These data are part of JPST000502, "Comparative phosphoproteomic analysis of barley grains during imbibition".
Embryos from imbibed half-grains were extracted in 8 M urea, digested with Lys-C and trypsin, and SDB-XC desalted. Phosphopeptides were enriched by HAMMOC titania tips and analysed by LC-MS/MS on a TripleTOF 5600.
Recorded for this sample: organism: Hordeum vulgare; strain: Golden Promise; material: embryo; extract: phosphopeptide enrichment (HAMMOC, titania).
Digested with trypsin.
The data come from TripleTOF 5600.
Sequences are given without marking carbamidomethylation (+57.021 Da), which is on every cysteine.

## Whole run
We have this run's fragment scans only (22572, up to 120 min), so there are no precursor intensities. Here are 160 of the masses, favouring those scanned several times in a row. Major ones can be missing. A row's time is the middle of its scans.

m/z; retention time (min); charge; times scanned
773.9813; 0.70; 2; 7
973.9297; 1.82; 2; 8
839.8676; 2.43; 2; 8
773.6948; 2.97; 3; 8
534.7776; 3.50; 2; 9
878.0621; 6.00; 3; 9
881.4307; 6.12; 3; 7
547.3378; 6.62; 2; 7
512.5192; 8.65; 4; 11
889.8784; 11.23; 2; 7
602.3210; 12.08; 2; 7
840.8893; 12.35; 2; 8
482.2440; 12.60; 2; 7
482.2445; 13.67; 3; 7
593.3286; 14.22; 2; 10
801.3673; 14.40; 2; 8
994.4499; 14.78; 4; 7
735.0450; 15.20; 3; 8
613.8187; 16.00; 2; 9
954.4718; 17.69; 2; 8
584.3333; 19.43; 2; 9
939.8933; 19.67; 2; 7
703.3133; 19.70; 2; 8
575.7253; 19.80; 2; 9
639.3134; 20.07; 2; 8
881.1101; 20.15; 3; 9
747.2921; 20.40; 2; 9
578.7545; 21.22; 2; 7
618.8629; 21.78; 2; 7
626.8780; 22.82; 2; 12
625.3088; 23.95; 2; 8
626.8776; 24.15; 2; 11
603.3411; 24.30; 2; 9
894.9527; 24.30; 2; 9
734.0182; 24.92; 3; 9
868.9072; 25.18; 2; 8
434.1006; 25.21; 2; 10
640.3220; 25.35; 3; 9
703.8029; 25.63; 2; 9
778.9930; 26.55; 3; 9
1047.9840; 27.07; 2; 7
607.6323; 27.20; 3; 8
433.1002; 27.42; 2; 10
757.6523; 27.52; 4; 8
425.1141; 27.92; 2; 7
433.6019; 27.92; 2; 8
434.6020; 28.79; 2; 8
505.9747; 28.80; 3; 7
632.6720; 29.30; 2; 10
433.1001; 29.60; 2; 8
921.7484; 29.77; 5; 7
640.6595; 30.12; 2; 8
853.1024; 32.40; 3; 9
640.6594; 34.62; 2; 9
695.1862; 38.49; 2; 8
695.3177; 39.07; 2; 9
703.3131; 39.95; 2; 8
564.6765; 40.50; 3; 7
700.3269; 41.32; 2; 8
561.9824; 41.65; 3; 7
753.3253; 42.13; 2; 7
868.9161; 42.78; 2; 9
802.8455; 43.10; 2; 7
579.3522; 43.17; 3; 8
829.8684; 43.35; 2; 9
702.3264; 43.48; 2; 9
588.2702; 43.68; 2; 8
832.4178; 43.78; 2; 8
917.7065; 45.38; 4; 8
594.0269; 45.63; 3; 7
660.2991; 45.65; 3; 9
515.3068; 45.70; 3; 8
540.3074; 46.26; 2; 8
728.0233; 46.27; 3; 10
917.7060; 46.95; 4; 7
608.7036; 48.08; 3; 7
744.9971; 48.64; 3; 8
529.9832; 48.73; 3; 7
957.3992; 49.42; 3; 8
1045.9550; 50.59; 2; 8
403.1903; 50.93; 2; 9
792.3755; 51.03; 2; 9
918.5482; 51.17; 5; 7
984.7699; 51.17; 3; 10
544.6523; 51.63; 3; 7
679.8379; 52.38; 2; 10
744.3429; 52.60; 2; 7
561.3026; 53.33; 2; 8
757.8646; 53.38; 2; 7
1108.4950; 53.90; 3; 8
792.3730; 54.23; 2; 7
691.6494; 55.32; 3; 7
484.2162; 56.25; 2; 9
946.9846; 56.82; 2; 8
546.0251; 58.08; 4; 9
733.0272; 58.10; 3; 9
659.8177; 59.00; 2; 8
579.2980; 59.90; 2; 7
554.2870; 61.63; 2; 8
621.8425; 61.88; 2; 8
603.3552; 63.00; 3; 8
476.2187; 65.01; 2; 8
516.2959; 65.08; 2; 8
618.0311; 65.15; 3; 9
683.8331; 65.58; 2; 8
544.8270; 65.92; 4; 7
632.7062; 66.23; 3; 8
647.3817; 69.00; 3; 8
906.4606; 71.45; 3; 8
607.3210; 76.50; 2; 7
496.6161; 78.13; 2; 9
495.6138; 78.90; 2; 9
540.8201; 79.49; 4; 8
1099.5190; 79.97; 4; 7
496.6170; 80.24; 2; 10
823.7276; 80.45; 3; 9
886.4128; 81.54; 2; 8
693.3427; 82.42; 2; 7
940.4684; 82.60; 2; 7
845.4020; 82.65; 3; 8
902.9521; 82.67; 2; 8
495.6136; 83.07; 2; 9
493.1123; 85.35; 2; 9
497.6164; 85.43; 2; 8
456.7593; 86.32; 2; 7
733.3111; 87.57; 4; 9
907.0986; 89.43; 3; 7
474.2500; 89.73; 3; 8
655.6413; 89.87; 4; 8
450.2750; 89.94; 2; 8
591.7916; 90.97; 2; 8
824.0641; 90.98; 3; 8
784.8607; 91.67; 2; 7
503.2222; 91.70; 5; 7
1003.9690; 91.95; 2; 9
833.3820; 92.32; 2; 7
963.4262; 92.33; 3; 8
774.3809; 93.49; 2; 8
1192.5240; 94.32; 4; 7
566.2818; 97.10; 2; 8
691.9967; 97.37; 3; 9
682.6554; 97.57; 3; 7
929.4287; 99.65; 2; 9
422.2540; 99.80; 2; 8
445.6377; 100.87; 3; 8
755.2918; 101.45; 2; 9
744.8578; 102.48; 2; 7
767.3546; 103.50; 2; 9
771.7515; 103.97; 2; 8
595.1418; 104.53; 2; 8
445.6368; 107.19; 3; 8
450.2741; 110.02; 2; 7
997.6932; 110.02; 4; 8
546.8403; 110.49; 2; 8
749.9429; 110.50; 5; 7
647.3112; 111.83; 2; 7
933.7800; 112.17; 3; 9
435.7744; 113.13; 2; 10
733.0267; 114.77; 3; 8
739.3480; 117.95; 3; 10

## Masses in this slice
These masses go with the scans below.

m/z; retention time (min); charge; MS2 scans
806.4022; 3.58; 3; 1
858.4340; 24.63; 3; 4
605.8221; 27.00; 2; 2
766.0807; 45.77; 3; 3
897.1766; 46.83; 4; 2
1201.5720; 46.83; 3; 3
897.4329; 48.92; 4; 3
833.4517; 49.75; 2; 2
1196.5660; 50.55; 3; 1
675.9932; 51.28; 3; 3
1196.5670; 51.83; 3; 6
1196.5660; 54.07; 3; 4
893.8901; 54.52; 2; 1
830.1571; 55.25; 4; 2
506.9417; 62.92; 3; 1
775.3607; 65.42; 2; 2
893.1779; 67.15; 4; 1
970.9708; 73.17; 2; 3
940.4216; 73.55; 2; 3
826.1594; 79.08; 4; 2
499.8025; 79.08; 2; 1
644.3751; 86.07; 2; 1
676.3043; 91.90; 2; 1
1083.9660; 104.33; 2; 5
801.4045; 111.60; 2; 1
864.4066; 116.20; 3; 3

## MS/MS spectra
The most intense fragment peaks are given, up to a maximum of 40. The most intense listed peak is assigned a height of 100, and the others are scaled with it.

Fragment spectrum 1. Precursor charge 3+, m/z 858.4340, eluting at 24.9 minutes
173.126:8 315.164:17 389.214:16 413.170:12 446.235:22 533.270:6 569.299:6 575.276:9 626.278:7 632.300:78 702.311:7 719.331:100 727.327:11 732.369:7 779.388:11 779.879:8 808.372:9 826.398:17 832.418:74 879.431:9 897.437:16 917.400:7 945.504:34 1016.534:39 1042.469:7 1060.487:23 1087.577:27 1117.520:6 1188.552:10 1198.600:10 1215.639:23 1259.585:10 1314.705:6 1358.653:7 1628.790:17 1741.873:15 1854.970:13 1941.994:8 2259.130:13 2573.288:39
First choice: SINPDEAVAYGAAVQAAILSGEGNQK, near certain, 99%
What each peak is:
y7: 719.331
y6: 632.300
y8: 832.418
y10: 1016.534
precursor: 2573.288
y9: 945.504
y11: 1087.577
b10: 1060.487
y12: 1215.639
y4: 446.235
b3: 315.164
b17: 1628.790
b8: 826.398
b9: 897.437
y3: 389.214
b18: 1741.873
y23: 2259.130
b19: 1854.970
b7: 727.327
y12-17: 1198.600
b12: 1188.552
b13: 1259.585
b8-18: 808.372
y5: 575.276
b9-18: 879.431
b20: 1941.994
a2: 173.126
b14: 1358.653
y7-17: 702.311
b10-18: 1042.469
b11: 1117.520
y13: 1314.705

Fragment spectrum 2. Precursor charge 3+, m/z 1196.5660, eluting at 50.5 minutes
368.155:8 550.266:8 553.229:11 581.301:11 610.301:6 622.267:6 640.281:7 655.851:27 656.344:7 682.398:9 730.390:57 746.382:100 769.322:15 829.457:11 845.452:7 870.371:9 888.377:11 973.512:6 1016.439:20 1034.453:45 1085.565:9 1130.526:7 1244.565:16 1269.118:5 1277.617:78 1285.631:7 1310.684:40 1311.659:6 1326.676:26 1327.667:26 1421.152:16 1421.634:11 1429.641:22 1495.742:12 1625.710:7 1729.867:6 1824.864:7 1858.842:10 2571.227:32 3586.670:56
First choice: Q(+0.98)QQGQSFTQPQQQQSQSFGQPQQQVPVEVMR, long shot, 30%; or QQQGQ(+0.98)SFTQPQQQQSQSFGQPQQQVPVEVMR, long shot, 10%; or QQ(+0.98)QGQSFTQPQQQQSQSFGQPQQQVPVEVMR, long shot, 5%; or QQQ(+0.98)GQSFTQPQQQQSQSFGQPQQQVPVEVMR, long shot, 5%
Too few site-determining ions to place the modification firmly.
What each peak is for the first candidate:
y22^2+: 1277.617
y6: 730.390
b9: 1034.453
y11: 1310.684
y11^2+: 655.851
b9-18: 1016.439
y13: 1495.742
b8-18: 888.377
b5-18: 553.229
y7: 829.457
internal PQQQV: 581.301
b16: 1858.842
y9: 1085.565
b3-18: 368.155
b6-18: 640.281
b14-18: 1625.710
y15: 1729.867
y22-17^2+: 1269.118

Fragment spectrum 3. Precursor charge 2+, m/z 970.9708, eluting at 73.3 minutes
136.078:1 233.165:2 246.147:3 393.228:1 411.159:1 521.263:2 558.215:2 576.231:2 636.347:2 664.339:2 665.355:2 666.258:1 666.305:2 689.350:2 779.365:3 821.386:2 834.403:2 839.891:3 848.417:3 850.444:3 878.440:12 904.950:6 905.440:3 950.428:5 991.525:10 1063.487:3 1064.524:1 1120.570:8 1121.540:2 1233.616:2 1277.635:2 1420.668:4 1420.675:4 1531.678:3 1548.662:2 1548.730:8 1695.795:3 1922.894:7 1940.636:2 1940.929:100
First choice: no reliable match

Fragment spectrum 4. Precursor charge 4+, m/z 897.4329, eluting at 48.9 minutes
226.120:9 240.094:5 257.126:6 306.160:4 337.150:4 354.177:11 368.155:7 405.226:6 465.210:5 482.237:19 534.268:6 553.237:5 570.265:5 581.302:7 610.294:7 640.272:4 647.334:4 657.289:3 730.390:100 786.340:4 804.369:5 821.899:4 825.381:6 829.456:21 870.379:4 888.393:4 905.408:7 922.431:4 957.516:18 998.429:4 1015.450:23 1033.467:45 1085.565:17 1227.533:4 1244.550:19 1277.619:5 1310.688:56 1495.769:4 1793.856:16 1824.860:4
First choice: QQQGQSFTQPQQQQSQSFGQPQQQVPVEVMR, near certain, 99%
What each peak is:
y6: 730.390
y11: 1310.688
b9: 1033.467
b9-18: 1015.450
y7: 829.456
internal QPQQ: 482.237
y8: 957.516
y9: 1085.565
precursor^2+: 1793.856
internal QPQ: 354.177
internal QP: 226.120
b8: 905.408
internal PQQQV: 581.302
internal PQQQQ: 610.294
b3-17: 368.155
b2: 257.126
y4: 534.268
y3: 405.226
b7: 804.369
y22^2+: 1277.619
b5-17: 553.237
b2-17: 240.094
b5: 570.265
b8-17: 888.393
y13: 1495.769
y2: 306.160
y11-17^2+: 647.334
b7-18: 786.340
b6-17: 640.272
b6: 657.289

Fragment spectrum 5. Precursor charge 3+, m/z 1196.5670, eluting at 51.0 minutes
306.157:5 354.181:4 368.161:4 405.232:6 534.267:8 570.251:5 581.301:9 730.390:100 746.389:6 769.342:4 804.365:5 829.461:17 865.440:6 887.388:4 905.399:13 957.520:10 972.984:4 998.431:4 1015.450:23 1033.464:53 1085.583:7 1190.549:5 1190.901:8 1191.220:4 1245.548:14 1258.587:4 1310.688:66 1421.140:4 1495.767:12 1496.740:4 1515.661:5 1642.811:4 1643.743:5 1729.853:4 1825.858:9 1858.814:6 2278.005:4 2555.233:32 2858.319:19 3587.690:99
First choice: QQQGQSFTQPQQQ(+0.98)QSQSFGQPQQQVPVEVMR, long shot, 35%; or QQQGQSFTQPQQ(+0.98)QQSQSFGQPQQQVPVEVMR, long shot, 30%; or QQQGQSFTQPQQQQ(+0.98)SQSFGQPQQQVPVEVMR, long shot, 25%; or QQQGQSFTQPQ(+0.98)QQQSQSFGQPQQQVPVEVMR, long shot, 5%
Too few site-determining ions to place the modification firmly.
What each peak is for the first candidate:
y6: 730.390
precursor: 3587.690
y11: 1310.688
b9: 1033.464
y22: 2555.233
b9-18: 1015.450
b25: 2858.319
y7: 829.461
b8: 905.399
y13: 1495.767
y8: 957.520
internal PQQQV: 581.301
y4: 534.267
precursor-17^3+: 1190.901
y9: 1085.583
y3: 405.232
b16: 1858.814
y15^2+: 865.440
b7: 804.365
b13: 1515.661
y2: 306.157
b14: 1643.743
precursor-18^3+: 1190.549
b8-18: 887.388
b20: 2278.005
y17^2+: 972.984
b11: 1258.587
y15: 1729.853
y14: 1642.811
b3-17: 368.161

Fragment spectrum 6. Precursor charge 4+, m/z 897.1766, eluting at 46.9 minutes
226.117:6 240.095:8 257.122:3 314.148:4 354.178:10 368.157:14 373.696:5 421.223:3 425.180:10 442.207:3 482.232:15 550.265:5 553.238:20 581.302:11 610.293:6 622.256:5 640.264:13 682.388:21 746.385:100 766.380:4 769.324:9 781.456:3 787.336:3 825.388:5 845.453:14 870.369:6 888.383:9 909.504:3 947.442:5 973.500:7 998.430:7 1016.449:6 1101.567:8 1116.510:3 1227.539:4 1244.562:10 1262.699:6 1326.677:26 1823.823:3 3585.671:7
First choice: (-17.03)-QQQGQSFTQPQQQQSQSFGQPQQQVPVEVM(+15.99)R, near certain, 99%
What each peak is:
y6: 746.385
y11: 1326.677
y6-64: 682.388
b5: 553.238
internal QPQQ: 482.232
b3: 368.157
y7: 845.453
b6: 640.264
internal PQQQV: 581.302
b4: 425.180
internal QPQ: 354.178
b7-18: 769.324
b8: 888.383
y9: 1101.567
b2: 240.095
precursor: 3585.671
b9-18: 998.430
y8: 973.500
b8-18: 870.369
b9: 1016.449
internal PQQQQ: 610.293
internal QP: 226.117
y6^2+: 373.696
y4: 550.265
b6-18: 622.256
b16-17: 1823.823
b7: 787.336
internal QQGQ: 442.207
y7-64: 781.456
internal QQ: 257.122
y3: 421.223

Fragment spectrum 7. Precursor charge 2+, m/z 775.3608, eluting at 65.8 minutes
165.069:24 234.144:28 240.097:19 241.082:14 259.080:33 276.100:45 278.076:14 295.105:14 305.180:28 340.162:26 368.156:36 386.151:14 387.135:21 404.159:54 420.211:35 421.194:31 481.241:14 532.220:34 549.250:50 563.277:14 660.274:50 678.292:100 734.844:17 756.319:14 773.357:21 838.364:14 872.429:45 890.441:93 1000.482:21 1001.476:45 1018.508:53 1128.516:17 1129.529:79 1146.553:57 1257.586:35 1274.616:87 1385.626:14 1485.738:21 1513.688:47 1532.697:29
First choice: M(+15.99)QQQQLVEEDASK, near certain, 99%
What each peak is:
y6: 678.292
y8: 890.441
y11: 1274.616
y10-17: 1129.529
y10: 1146.553
b3: 404.159
y9: 1018.508
b5: 660.274
y5: 549.250
b2: 276.100
b8: 1001.476
b7: 872.429
y4: 420.211
y11-17: 1257.586
b4: 532.220
y3: 305.180
y2: 234.144
b3-64: 340.162
b3-17: 387.135
b6: 773.357
y9-18: 1000.482
b3-18: 386.151

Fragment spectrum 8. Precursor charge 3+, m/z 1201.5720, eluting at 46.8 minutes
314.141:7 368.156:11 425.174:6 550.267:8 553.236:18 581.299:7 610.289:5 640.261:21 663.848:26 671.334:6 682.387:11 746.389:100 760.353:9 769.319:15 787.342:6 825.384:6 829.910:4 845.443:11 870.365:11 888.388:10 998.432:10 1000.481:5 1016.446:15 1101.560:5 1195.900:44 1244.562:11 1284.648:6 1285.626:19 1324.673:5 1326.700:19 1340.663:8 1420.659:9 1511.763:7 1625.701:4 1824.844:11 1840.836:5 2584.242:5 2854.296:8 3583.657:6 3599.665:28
Compared with scan 4, this peptide measures about 15.99 Da heavier. Shifted by that mass: that scan's y4 to 550.267, y6 to 746.389, y7 to 845.443, y9 to 1101.560, y11 to 1326.700.
First choice: QQQGQSFTQPQQQQSQSFGQPQQQVPVEVM(+15.99)R, very likely, 90%
What each peak is:
y6: 746.389
precursor-17^3+: 1195.900
y11^2+: 663.848
b6-17: 640.261
y11: 1326.700
y22^2+: 1285.626
b5-17: 553.236
b9-17: 1016.446
y6-64: 682.387
b3-17: 368.156
y7: 845.443
b8-17: 888.388
y23-18^2+: 1340.663
y4: 550.267
y13: 1511.763
b4-17: 425.174
b7-17: 787.342
b16-17: 1840.836
y9: 1101.560
b14-17: 1625.701
y14^2+: 829.910

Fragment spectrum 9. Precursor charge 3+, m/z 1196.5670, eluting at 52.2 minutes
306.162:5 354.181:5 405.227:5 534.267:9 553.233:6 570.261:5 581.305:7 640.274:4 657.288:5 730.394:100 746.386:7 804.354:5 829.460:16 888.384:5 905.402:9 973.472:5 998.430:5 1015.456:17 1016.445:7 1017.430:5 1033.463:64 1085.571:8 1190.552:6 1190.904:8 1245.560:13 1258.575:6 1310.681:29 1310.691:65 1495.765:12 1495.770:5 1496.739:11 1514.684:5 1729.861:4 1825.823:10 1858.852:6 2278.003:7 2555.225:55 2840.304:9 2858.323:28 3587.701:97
Relative to scan 4, this peptide measures about 0.98 Da heavier. The peaks in common include scan 4's y2, y3, y4, y6, y7, y9, y11 and y13.
First choice: QQQGQSFTQPQQQQSQ(+0.98)SFGQPQQQVPVEVMR, toss-up, 55%; or QQQGQSFTQPQQQQ(+0.98)SQSFGQPQQQVPVEVMR, long shot, 20%; or QQQGQSFTQPQQQ(+0.98)QSQSFGQPQQQVPVEVMR, long shot, 10%; or QQQGQSFTQPQQ(+0.98)QQSQSFGQPQQQVPVEVMR, long shot, 10%
Too few site-determining ions to place the modification firmly.
What each peak is for the first candidate:
y6: 730.394
precursor: 3587.701
y11: 1310.691
b9: 1033.463
y22: 2555.225
b25: 2858.323
b9-18: 1015.456
y7: 829.460
b8: 905.402
b25-18: 2840.304
y4: 534.267
precursor-17^3+: 1190.904
y9: 1085.571
b9-17: 1016.445
internal PQQQV: 581.305
b20: 2278.003
b16: 1858.852
b11: 1258.575
b5-17: 553.233
precursor-18^3+: 1190.552
y2: 306.162
y13: 1495.770
b5: 570.261
b13: 1514.684
b7: 804.354
b8-17: 888.384
y17^2+: 973.472
y3: 405.227
b6: 657.288
b6-17: 640.274
y15: 1729.861

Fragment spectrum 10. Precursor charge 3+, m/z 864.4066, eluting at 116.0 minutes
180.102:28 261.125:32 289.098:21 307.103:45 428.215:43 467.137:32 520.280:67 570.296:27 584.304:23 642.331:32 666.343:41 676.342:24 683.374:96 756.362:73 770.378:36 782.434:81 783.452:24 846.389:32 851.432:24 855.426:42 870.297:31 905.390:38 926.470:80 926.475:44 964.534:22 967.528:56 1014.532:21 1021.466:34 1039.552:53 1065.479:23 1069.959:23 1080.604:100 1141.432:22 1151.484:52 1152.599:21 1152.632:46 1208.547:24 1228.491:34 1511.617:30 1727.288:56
First choice: VVDQQLVGQLPWSTGLQM(+15.99)QCCQ, very likely, 90%
What each peak is:
b10: 1080.604
b6: 683.374
b7: 782.434
b9: 967.528
y2: 307.103
b6-17: 666.343
y10: 1228.491
y3: 467.137
y6: 870.297
y12: 1511.617
b5: 570.296
y9: 1141.432
y2-18: 289.098

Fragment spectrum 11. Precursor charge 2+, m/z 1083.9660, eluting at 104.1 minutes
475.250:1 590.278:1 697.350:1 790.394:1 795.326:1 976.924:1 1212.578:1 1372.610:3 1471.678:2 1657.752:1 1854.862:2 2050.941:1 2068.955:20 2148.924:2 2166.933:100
First choice: VDS(+79.97)KGEVCGTTYTVDEQAK, very likely, 90%
What each peak is:
precursor: 2166.933
y12: 1372.610
y17-98: 1854.862
y13: 1471.678
y11: 1212.578
y15: 1657.752
y5: 590.278
b7-98: 697.350
y4: 475.250
y17^2+: 976.924
b7: 795.326
y7: 790.394

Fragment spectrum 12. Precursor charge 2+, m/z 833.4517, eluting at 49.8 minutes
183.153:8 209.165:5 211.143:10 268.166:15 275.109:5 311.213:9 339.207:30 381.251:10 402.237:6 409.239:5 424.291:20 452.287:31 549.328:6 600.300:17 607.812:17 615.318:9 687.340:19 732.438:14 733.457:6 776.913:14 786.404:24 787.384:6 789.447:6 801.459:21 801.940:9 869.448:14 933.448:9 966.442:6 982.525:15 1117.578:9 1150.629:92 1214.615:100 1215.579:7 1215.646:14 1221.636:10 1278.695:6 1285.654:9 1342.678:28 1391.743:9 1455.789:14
First choice: LPLGAPALM(+15.99)VSPQAER, near certain, 99%
What each peak is:
y11: 1214.615
b5: 452.287
y13: 1342.678
y7: 786.404
a5: 424.291
y6: 687.340
y5: 600.300
y11^2+: 607.812
internal PLG: 268.166
y9-64: 982.525
y8-64: 869.448
y15^2+: 776.913
b2: 211.143
b4: 381.251
y8: 933.448
y10: 1117.578
y12: 1285.654
internal PALM(+15.99)VS: 615.318
b8: 733.457

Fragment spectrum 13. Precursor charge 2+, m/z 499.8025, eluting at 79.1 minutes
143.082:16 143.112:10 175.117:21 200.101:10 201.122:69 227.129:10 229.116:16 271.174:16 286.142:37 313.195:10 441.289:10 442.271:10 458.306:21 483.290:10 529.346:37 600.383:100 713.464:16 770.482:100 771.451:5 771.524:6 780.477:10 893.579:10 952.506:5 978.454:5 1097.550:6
First choice: DIGLAAGLLR, near certain, 99%
What each peak is:
y8: 770.482
y6: 600.383
a2: 201.122
y5: 529.346
b3: 286.142
y1: 175.117
y4: 458.306
internal AA: 143.082
b2: 229.116
y2-17: 271.174
y7: 713.464
internal AAG: 200.101
y4-17: 441.289

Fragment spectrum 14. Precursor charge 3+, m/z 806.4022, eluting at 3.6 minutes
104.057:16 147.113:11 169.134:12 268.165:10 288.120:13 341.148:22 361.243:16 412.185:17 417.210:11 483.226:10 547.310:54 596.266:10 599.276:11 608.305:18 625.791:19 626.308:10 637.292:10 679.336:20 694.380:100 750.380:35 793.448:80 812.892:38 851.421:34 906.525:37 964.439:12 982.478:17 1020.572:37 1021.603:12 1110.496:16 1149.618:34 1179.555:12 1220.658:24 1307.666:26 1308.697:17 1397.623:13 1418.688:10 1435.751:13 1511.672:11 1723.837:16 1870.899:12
First choice: PVAPQDAATMQSAENLVFGETIK, near certain, 99%
What each peak is:
y6: 694.380
y7: 793.448
y5: 547.310
y9: 1020.572
y8: 906.525
b8: 750.380
b9: 851.421
y10: 1149.618
y12: 1307.666
y11: 1220.658
internal PQD: 341.148
b7: 679.336
b6: 608.305
internal APQD: 412.185
b10: 982.478
b17: 1723.837
y3: 361.243
y13: 1435.751
b14: 1397.623
internal SAE: 288.120
b18: 1870.899
b12-18: 1179.555
a2: 169.134
b10-18: 964.439
y1: 147.113
b15: 1511.672
y13-17: 1418.688
b3: 268.165

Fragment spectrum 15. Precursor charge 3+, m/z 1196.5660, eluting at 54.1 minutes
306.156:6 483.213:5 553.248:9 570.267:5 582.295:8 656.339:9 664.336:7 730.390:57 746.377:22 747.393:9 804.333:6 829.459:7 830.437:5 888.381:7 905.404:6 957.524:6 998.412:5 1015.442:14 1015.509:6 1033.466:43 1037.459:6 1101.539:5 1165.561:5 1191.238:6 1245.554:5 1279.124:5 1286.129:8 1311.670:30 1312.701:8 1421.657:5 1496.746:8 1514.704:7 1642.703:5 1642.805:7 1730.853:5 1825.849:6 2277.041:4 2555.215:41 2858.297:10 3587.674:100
First choice: QQQGQSFTQPQQQQSQSFGQPQQ(+0.98)QVPVEVMR, toss-up, 45%; or QQQGQSFTQPQQQQSQSFGQPQ(+0.98)QQVPVEVMR, toss-up, 40%
Too few site-determining ions to place the modification firmly.
What each peak is for the first candidate:
precursor: 3587.674
y6: 730.390
b9: 1033.466
y22: 2555.215
y11: 1311.670
b9-18: 1015.442
b25: 2858.297
y11^2+: 656.339
y13: 1496.746
b8-17: 888.381
b13: 1514.704
y7: 829.459
y8: 957.524
y2: 306.156
b8: 905.404
b5: 570.267
y19^2+: 1101.539
y20^2+: 1165.561
y15: 1730.853
b20: 2277.041

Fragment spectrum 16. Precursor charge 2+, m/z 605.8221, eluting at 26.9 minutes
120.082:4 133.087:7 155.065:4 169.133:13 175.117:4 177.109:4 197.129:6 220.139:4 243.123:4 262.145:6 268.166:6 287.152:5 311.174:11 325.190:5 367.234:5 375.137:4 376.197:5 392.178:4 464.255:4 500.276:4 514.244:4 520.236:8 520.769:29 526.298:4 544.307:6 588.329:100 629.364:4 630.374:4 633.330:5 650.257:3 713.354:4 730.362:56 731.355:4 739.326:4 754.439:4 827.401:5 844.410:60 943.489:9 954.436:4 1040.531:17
First choice: VPAVGASPDEIR, long shot, 30%
What each peak is:
y8: 844.410
a2: 169.133
y9: 943.489
b2: 197.129
b3: 268.166
y8-17: 827.401
internal PAVG: 325.190
b4: 367.234
y1: 175.117

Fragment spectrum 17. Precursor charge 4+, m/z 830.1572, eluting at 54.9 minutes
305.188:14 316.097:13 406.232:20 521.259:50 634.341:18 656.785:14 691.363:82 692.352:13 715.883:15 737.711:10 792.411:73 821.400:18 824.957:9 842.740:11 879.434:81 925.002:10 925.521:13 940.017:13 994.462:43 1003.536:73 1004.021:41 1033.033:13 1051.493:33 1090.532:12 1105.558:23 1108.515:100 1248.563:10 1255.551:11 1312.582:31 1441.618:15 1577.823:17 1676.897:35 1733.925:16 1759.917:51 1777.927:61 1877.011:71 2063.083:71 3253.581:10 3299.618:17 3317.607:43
First choice: AAGVGAARAVSREAYFVTVEGM(+15.99)GGDSTGLDTSAK, very likely, 90%
What each peak is:
y12: 1108.515
y7: 691.363
y9: 879.434
y8: 792.411
b20^2+: 1003.536
b19: 1877.011
b21: 2063.083
b18: 1777.927
b18-18: 1759.917
y5: 521.259
y10: 994.462
precursor: 3317.607
b17: 1676.897
y11: 1051.493
y14: 1312.582
b22^2+: 1105.558
y4: 406.232
y6: 634.341
b16: 1577.823
b15^2+: 715.883
y15: 1441.618
y14^2+: 656.785
b26^3+: 842.740
y13: 1255.551

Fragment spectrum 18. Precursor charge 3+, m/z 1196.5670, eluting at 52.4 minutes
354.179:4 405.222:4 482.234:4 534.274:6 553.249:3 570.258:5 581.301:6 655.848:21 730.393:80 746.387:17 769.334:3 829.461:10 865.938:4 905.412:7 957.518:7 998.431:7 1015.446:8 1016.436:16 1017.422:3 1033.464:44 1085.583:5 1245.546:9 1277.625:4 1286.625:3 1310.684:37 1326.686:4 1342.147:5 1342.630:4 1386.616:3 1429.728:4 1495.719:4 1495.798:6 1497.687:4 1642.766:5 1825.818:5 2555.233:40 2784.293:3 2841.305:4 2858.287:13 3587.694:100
First choice: QQQGQSFTQPQQQQSQSFGQ(+0.98)PQQQVPVEVMR, toss-up, 40%; or QQQGQSFTQPQQQQSQ(+0.98)SFGQPQQQVPVEVMR, long shot, 25%; or QQQGQSFTQPQQQ(+0.98)QSQSFGQPQQQVPVEVMR, long shot, 5%; or QQQGQSFTQPQQ(+0.98)QQSQSFGQPQQQVPVEVMR, long shot, 5%
Too few site-determining ions to place the modification firmly.
What each peak is for the first candidate:
precursor: 3587.694
y6: 730.393
b9: 1033.464
y22: 2555.233
y11: 1310.684
y11^2+: 655.848
b9-17: 1016.436
b25: 2858.287
y7: 829.461
b9-18: 1015.446
b8: 905.412
y8: 957.518
internal PQQQV: 581.301
y4: 534.274
b5: 570.258
y9: 1085.583
b14: 1642.766
y23^2+: 1342.147
internal QPQQ: 482.234
y3: 405.222
y15^2+: 865.938
b13-17: 1497.687
b25-17: 2841.305
internal QPQ: 354.179
y24: 2784.293
b12: 1386.616

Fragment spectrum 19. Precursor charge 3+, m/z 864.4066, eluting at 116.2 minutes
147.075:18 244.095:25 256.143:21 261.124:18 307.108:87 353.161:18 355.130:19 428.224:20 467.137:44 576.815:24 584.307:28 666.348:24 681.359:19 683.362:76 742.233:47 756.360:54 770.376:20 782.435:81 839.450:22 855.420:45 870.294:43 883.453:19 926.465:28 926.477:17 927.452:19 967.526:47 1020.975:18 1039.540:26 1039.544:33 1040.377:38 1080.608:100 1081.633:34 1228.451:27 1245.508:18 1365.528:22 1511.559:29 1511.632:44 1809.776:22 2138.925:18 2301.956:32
Same precursor as scan 10 and at about the same time. Shared peaks include that scan's b6, b7, b9, b10, y2, y3, y6 and y12.
First choice: VVDQQLVGQLPWSTGLQM(+15.99)QCCQ, near certain, 99%
What each peak is:
b10: 1080.608
y2: 307.108
b7: 782.435
b6: 683.362
b9: 967.526
y5: 742.233
y3: 467.137
y12: 1511.632
y6: 870.294
y8: 1040.377
y10: 1228.451
internal DQ: 244.095
b6-17: 666.348
y15: 1809.776
b8: 839.450
y1: 147.075

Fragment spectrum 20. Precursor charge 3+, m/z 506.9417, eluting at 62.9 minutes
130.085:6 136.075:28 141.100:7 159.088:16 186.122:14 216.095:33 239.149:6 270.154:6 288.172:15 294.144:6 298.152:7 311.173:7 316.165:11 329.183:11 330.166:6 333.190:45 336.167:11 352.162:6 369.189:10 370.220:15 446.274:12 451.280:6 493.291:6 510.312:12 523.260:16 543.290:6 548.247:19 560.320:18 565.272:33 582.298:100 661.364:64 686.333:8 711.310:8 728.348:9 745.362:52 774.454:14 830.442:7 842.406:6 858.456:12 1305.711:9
First choice: NVRPDYLTNIWK, near certain, 99%
What each peak is:
b5: 582.298
y5: 661.364
b6: 745.362
y2: 333.190
b5-17: 565.272
imm. Y: 136.075
y4: 560.320
b3: 370.220
a2: 186.122
y6: 774.454
b7: 858.456
y3: 446.274
y2-17: 316.165
internal LTN: 329.183
internal RPD: 369.189
y10: 1305.711
b6-17: 728.348
internal LTN-18: 311.173
y4-17: 543.290
y1-17: 130.085

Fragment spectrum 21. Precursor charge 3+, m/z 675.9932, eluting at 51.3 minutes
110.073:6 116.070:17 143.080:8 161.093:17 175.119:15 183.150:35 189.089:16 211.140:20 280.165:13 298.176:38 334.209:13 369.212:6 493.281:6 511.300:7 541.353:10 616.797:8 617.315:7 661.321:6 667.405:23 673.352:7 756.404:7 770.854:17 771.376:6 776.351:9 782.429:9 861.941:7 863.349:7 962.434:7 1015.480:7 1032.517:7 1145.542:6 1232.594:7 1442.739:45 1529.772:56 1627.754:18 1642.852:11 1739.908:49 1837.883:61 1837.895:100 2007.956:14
First choice: STPLSPLAESYDGS(+79.97)PLRR, near certain, 99%
What each peak is:
y16: 1837.883
y14-98: 1529.772
y16-98: 1739.908
y13-98: 1442.739
internal PLS: 298.176
y6-98: 667.405
y14: 1627.754
a2: 161.093
y13^2+: 770.854
b2: 189.089
y1: 175.119
y6-98^2+: 334.209
internal PLS-18: 280.165
y15-98: 1642.852
y4: 541.353
y7-98: 782.429
y11-98^2+: 616.797
y9-98: 1032.517
y11-98: 1232.594
y12-98^2+: 673.352
internal SPLA: 369.212
internal PLAESY: 661.321

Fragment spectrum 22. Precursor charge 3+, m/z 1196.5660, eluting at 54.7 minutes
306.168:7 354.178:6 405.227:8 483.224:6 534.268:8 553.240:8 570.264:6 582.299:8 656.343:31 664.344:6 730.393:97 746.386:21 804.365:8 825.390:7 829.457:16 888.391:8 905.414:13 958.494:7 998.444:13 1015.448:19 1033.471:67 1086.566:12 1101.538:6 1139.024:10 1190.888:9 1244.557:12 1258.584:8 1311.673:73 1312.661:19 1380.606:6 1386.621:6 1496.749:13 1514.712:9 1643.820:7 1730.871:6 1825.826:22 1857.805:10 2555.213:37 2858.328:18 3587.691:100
Relative to scan 4, the neutral mass is about 0.97 Da heavier. The peaks in common include scan 4's b5, b7, b8, b9, y3, y4, y6 and y7. Shifted by that mass: that scan's y8 to 958.494, y11 to 1311.673, y13 to 1496.749.
First choice: QQQGQSFTQPQQQQSQSFGQPQQQ(+0.98)VPVEVMR, very likely, 90%; or QQQGQSFTQPQQQQSQSFGQPQQ(+0.98)QVPVEVMR, long shot, 5%
Too few site-determining ions to place the modification firmly.
What each peak is for the first candidate:
precursor: 3587.691
y6: 730.393
y11: 1311.673
b9: 1033.471
y22: 2555.213
y11^2+: 656.343
b9-18: 1015.448
b25: 2858.328
y7: 829.457
y13: 1496.749
b8: 905.414
y9: 1086.566
b13: 1514.712
precursor-17^3+: 1190.888
y4: 534.268
y3: 405.227
b7: 804.365
b11: 1258.584
b8-17: 888.391
b5-17: 553.240
y8: 958.494
y14: 1643.820
internal QPQ: 354.178
b5: 570.264
y19^2+: 1101.538
b12: 1386.621
y15: 1730.871
internal PQQQ(+0.98): 483.224

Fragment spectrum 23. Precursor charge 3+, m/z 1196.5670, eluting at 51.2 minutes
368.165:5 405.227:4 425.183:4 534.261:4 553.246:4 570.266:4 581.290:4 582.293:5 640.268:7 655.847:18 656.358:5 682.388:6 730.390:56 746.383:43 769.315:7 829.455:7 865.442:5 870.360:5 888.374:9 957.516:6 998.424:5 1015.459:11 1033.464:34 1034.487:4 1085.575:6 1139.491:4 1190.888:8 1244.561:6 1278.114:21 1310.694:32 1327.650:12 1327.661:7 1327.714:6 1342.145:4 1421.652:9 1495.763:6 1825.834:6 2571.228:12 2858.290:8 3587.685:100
First choice: QQQGQSFTQPQQQQSQ(+0.98)SFGQPQQQVPVEVMR, long shot, 20%; or QQQGQSFTQPQQQ(+0.98)QSQSFGQPQQQVPVEVMR, long shot, 15%; or QQQGQSFTQPQQQQ(+0.98)SQSFGQPQQQVPVEVMR, long shot, 15%; or QQQGQSFTQPQQ(+0.98)QQSQSFGQPQQQVPVEVMR, long shot, 15%
Too few site-determining ions to place the modification firmly.
What each peak is for the first candidate:
precursor: 3587.685
y6: 730.390
b9: 1033.464
y11: 1310.694
y22^2+: 1278.114
y11^2+: 655.847
b9-18: 1015.459
b8-17: 888.374
precursor-17^3+: 1190.888
b25: 2858.290
y7: 829.455
b6-17: 640.268
y8: 957.516
y13: 1495.763
y9: 1085.575
y15^2+: 865.442
y3: 405.227
b5: 570.266
y23^2+: 1342.145

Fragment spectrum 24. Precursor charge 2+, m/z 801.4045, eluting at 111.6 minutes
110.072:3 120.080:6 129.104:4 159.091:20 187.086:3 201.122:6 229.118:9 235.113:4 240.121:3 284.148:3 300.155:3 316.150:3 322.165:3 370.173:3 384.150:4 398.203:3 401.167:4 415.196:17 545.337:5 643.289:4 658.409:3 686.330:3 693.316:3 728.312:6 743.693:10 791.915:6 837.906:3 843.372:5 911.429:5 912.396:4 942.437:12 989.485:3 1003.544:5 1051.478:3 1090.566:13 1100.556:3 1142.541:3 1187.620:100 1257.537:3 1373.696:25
First choice: DIWPSTDEIAEVVK, very likely, 90%
What each peak is:
y11: 1187.620
y12: 1373.696
imm. W: 159.091
b3: 415.196
y10: 1090.566
b2: 229.118
a2: 201.122
y9: 1003.544
y5: 545.337
internal PSTD: 401.167
y1-18: 129.104
y6: 658.409
internal AEV: 300.155

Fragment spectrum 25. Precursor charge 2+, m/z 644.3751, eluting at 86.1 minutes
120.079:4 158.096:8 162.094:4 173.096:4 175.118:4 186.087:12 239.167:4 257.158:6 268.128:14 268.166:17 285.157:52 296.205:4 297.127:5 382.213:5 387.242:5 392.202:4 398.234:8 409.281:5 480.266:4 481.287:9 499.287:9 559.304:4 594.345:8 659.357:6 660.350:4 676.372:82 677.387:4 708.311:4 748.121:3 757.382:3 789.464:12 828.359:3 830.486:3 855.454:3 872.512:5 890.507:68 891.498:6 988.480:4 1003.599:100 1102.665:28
First choice: NAVLTIPVAFSR, near certain, 99%
What each peak is:
y9: 1003.599
y6: 676.372
y8: 890.507
b3: 285.157
y10: 1102.665
internal PVA: 268.166
b3-17: 268.128
y7: 789.464
b2: 186.087
b5: 499.287
b4: 398.234
a3: 257.158
y6-17: 659.357
y8-18: 872.512
imm. F: 120.079
y1: 175.118

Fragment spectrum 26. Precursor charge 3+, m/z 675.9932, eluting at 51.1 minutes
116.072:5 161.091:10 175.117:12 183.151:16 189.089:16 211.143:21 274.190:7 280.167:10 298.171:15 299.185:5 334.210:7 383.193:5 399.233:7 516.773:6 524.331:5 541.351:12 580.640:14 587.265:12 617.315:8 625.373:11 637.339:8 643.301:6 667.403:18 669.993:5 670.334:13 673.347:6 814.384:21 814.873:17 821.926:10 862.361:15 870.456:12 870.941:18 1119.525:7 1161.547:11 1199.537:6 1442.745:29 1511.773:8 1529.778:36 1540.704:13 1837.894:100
The same precursor as scan 21 and at about the same time. Shared peaks include that scan's b2, y1, y4 and y16.
First choice: STPLSPLAESYDGS(+79.97)PLRR, near certain, 99%
What each peak is:
y16: 1837.894
y14-98: 1529.778
y13-98: 1442.745
internal PL: 211.143
y14^2+: 814.384
y6-98: 667.403
internal PL-28: 183.151
b2: 189.089
y13: 1540.704
y16-98^2+: 870.456
y4: 541.351
y1: 175.117
y10-98: 1161.547
a2: 161.091
y15-98^2+: 821.926
y6-98^2+: 334.210
y9-98^2+: 516.773
y12-98^2+: 673.347
precursor-18^3+: 669.993
y4-17: 524.331
y6^2+: 383.193

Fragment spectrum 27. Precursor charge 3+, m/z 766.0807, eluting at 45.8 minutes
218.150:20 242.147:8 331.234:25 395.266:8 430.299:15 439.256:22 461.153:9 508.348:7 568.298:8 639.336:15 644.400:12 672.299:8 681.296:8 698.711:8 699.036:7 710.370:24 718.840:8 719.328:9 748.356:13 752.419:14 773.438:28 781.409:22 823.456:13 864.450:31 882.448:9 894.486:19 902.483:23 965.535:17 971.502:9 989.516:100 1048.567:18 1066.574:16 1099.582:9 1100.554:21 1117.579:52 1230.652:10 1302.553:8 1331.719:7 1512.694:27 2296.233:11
First choice: LAPILDEAAATLQSEEDVVIAK, near certain, 99%
What each peak is:
y9: 989.516
y10: 1117.579
y7: 773.438
y3: 331.234
y8: 902.483
internal PILD: 439.256
y10-17: 1100.554
y2: 218.150
b9: 894.486
b11-18: 1048.567
b10: 965.535
b11: 1066.574
y4: 430.299
internal PILDEA: 639.336
b7: 752.419
b8: 823.456
y6: 644.400
precursor: 2296.233
y11: 1230.652
internal SEED: 461.153
y10-18: 1099.582
y9-18: 971.502
b4: 395.266
internal PILDE: 568.298
b5: 508.348
y12: 1331.719

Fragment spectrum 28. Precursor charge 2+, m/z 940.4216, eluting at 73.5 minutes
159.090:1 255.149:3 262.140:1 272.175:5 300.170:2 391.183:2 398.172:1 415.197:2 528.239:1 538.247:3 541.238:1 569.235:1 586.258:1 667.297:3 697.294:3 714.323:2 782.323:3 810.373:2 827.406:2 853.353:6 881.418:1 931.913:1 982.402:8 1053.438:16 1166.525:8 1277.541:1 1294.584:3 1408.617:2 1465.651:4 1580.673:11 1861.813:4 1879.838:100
First choice: WLDGNQLAEADEFEDK, near certain, 99%
What each peak is:
precursor: 1879.838
y9: 1053.438
y14: 1580.673
y10: 1166.525
y8: 982.402
y7: 853.353
a2: 272.175
y13: 1465.651
y6: 782.323
y4: 538.247
b6-17: 697.294
y5: 667.297
y11: 1294.584
b2: 300.170
b6: 714.323
b7: 827.406
b3: 415.197
y12: 1408.617
y3: 391.183
b7-17: 810.373
y2: 262.140
b5-17: 569.235
b8-17: 881.418
precursor-17^2+: 931.913
b5: 586.258
imm. W: 159.090

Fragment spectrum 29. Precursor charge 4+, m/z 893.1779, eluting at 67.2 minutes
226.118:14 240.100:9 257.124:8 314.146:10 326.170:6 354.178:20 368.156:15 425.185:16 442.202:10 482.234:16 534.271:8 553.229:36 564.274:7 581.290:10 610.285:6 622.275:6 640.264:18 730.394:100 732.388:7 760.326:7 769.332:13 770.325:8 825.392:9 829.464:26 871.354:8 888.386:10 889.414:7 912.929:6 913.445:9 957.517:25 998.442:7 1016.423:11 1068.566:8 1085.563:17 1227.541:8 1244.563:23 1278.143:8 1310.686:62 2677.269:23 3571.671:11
Relative to scan 6, the neutral mass is about 15.99 Da lighter. Shared peaks include that scan's b2, b3, b4, b5, b6 and b8. Shifted by that mass: scan 6's y4 to 534.271, y6 to 730.394, y7 to 829.464, y8 to 957.517, y9 to 1085.563.
First choice: (-17.03)-QQQGQSFTQPQQQQSQSFGQPQQQVPVEVMR, very likely, 90%
What each peak is:
y6: 730.394
y11: 1310.686
b5: 553.229
y7: 829.464
y8: 957.517
internal QPQ: 354.178
b6: 640.264
y9: 1085.563
internal QPQQ: 482.234
b4: 425.185
b3: 368.156
internal QP: 226.118
b7-18: 769.332
internal QQGQ: 442.202
internal QQG: 314.146
b8: 888.386
b2: 240.100
y4: 534.271
y9-17: 1068.566
internal QQ: 257.124
b7-17: 770.325
b8-17: 871.354
b9-18: 998.442
internal PVE: 326.170

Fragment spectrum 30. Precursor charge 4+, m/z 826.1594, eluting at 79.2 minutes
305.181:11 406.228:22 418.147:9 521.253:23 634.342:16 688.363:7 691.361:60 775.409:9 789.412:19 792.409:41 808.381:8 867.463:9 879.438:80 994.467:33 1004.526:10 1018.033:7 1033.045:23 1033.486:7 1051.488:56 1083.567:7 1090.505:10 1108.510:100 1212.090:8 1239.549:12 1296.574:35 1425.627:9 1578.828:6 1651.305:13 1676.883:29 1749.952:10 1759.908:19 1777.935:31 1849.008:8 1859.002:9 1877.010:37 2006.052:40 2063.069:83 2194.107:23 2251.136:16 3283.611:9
Compared with scan 17, this peptide measures about 15.99 Da lighter. Recurring here: that scan's y5, y6, y7, y8, y9, y10, y11 and y12. Moved by the same mass: scan 17's y13 to 1239.549, y14 to 1296.574, y15 to 1425.627.
First choice: AAGVGAARAVSREAYFVTVEGMGGDSTGLDTSAK, very likely, 90%
What each peak is:
y12: 1108.510
b21: 2063.069
y9: 879.438
y7: 691.361
y11: 1051.488
y8: 792.409
b20: 2006.052
b19: 1877.010
y14: 1296.574
y10: 994.467
b18: 1777.935
b17: 1676.883
y5: 521.253
b22: 2194.107
y4: 406.228
b16^2+: 789.412
b18-18: 1759.908
y6: 634.342
b23: 2251.136
precursor^2+: 1651.305
y13: 1239.549
y3: 305.181
y12-18: 1090.505
b19-18: 1859.002
y15: 1425.627
b25^2+: 1212.090
a19: 1849.008
y11-18: 1033.486
b21^3+: 688.363

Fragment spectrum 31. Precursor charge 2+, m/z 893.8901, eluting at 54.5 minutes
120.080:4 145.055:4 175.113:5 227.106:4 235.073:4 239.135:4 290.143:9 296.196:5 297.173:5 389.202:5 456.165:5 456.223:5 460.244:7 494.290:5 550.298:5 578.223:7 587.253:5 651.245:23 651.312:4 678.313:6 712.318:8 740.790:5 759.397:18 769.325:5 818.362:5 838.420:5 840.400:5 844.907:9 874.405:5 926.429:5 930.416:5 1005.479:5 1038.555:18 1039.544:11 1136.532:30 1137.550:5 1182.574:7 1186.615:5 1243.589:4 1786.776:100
First choice: DLGSMM(+15.99)PLS(+79.97)PTTAVDR, toss-up, 60%; or DLGSM(+15.99)MPLS(+79.97)PTTAVDR, long shot, 30%
Too few site-determining ions to place the modification firmly.
What each peak is for the first candidate:
precursor: 1786.776
y10: 1136.532
b6: 651.245
y10-98: 1038.555
y7: 759.397
y2: 290.143
precursor-98^2+: 844.907
y4: 460.244
b9-98: 930.416

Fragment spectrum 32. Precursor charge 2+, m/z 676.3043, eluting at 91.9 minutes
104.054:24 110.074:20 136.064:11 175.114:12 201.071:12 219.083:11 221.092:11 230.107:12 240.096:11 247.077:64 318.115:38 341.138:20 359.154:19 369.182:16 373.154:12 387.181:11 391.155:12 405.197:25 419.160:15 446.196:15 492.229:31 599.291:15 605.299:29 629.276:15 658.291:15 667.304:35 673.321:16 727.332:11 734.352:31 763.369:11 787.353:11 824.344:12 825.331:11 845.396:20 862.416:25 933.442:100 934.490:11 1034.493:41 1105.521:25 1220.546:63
First choice: MDATAQELSEEK, near certain, 99%
What each peak is:
y8: 933.442
b2: 247.077
y11: 1220.546
y9: 1034.493
b3: 318.115
precursor-18^2+: 667.304
y4: 492.229
y6: 734.352
y3: 405.197
y10: 1105.521
y7: 862.416
imm. M: 104.054
y7-17: 845.396
internal DATA: 359.154
b4: 419.160
y3-18: 387.181
a2: 219.083

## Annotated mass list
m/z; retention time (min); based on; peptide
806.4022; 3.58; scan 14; PVAPQDAATMQSAENLVFGETIK
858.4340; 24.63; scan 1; SINPDEAVAYGAAVQAAILSGEGNQK
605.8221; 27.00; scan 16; VPAVGASPDEIR (only a guess)
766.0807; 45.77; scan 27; LAPILDEAAATLQSEEDVVIAK
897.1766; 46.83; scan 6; (-17.03)-QQQGQSFTQPQQQQSQSFGQPQQQVPVEVM(+15.99)R
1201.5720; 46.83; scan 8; QQQGQSFTQPQQQQSQSFGQPQQQVPVEVM(+15.99)R
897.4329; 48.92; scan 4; QQQGQSFTQPQQQQSQSFGQPQQQVPVEVMR
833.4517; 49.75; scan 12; LPLGAPALM(+15.99)VSPQAER
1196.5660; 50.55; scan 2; Q(+0.98)QQGQSFTQPQQQQSQSFGQPQQQVPVEVMR (only a guess)
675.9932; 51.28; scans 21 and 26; STPLSPLAESYDGS(+79.97)PLRR
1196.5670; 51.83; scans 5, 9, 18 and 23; QQQGQSFTQPQQQQSQ(+0.98)SFGQPQQQVPVEVMR (site uncertain)
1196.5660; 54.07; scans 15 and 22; QQQGQSFTQPQQQQSQSFGQPQQQ(+0.98)VPVEVMR (site uncertain)
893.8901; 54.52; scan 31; DLGSMM(+15.99)PLS(+79.97)PTTAVDR (site uncertain)
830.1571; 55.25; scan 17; AAGVGAARAVSREAYFVTVEGM(+15.99)GGDSTGLDTSAK
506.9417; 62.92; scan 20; NVRPDYLTNIWK
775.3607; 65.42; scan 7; M(+15.99)QQQQLVEEDASK
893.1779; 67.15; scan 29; (-17.03)-QQQGQSFTQPQQQQSQSFGQPQQQVPVEVMR
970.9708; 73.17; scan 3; not assigned
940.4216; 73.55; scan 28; WLDGNQLAEADEFEDK
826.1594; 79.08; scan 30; AAGVGAARAVSREAYFVTVEGMGGDSTGLDTSAK
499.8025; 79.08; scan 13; DIGLAAGLLR
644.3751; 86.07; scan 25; NAVLTIPVAFSR
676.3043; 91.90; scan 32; MDATAQELSEEK
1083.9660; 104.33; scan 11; VDS(+79.97)KGEVCGTTYTVDEQAK
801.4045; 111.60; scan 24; DIWPSTDEIAEVVK
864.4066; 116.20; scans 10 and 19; VVDQQLVGQLPWSTGLQM(+15.99)QCCQ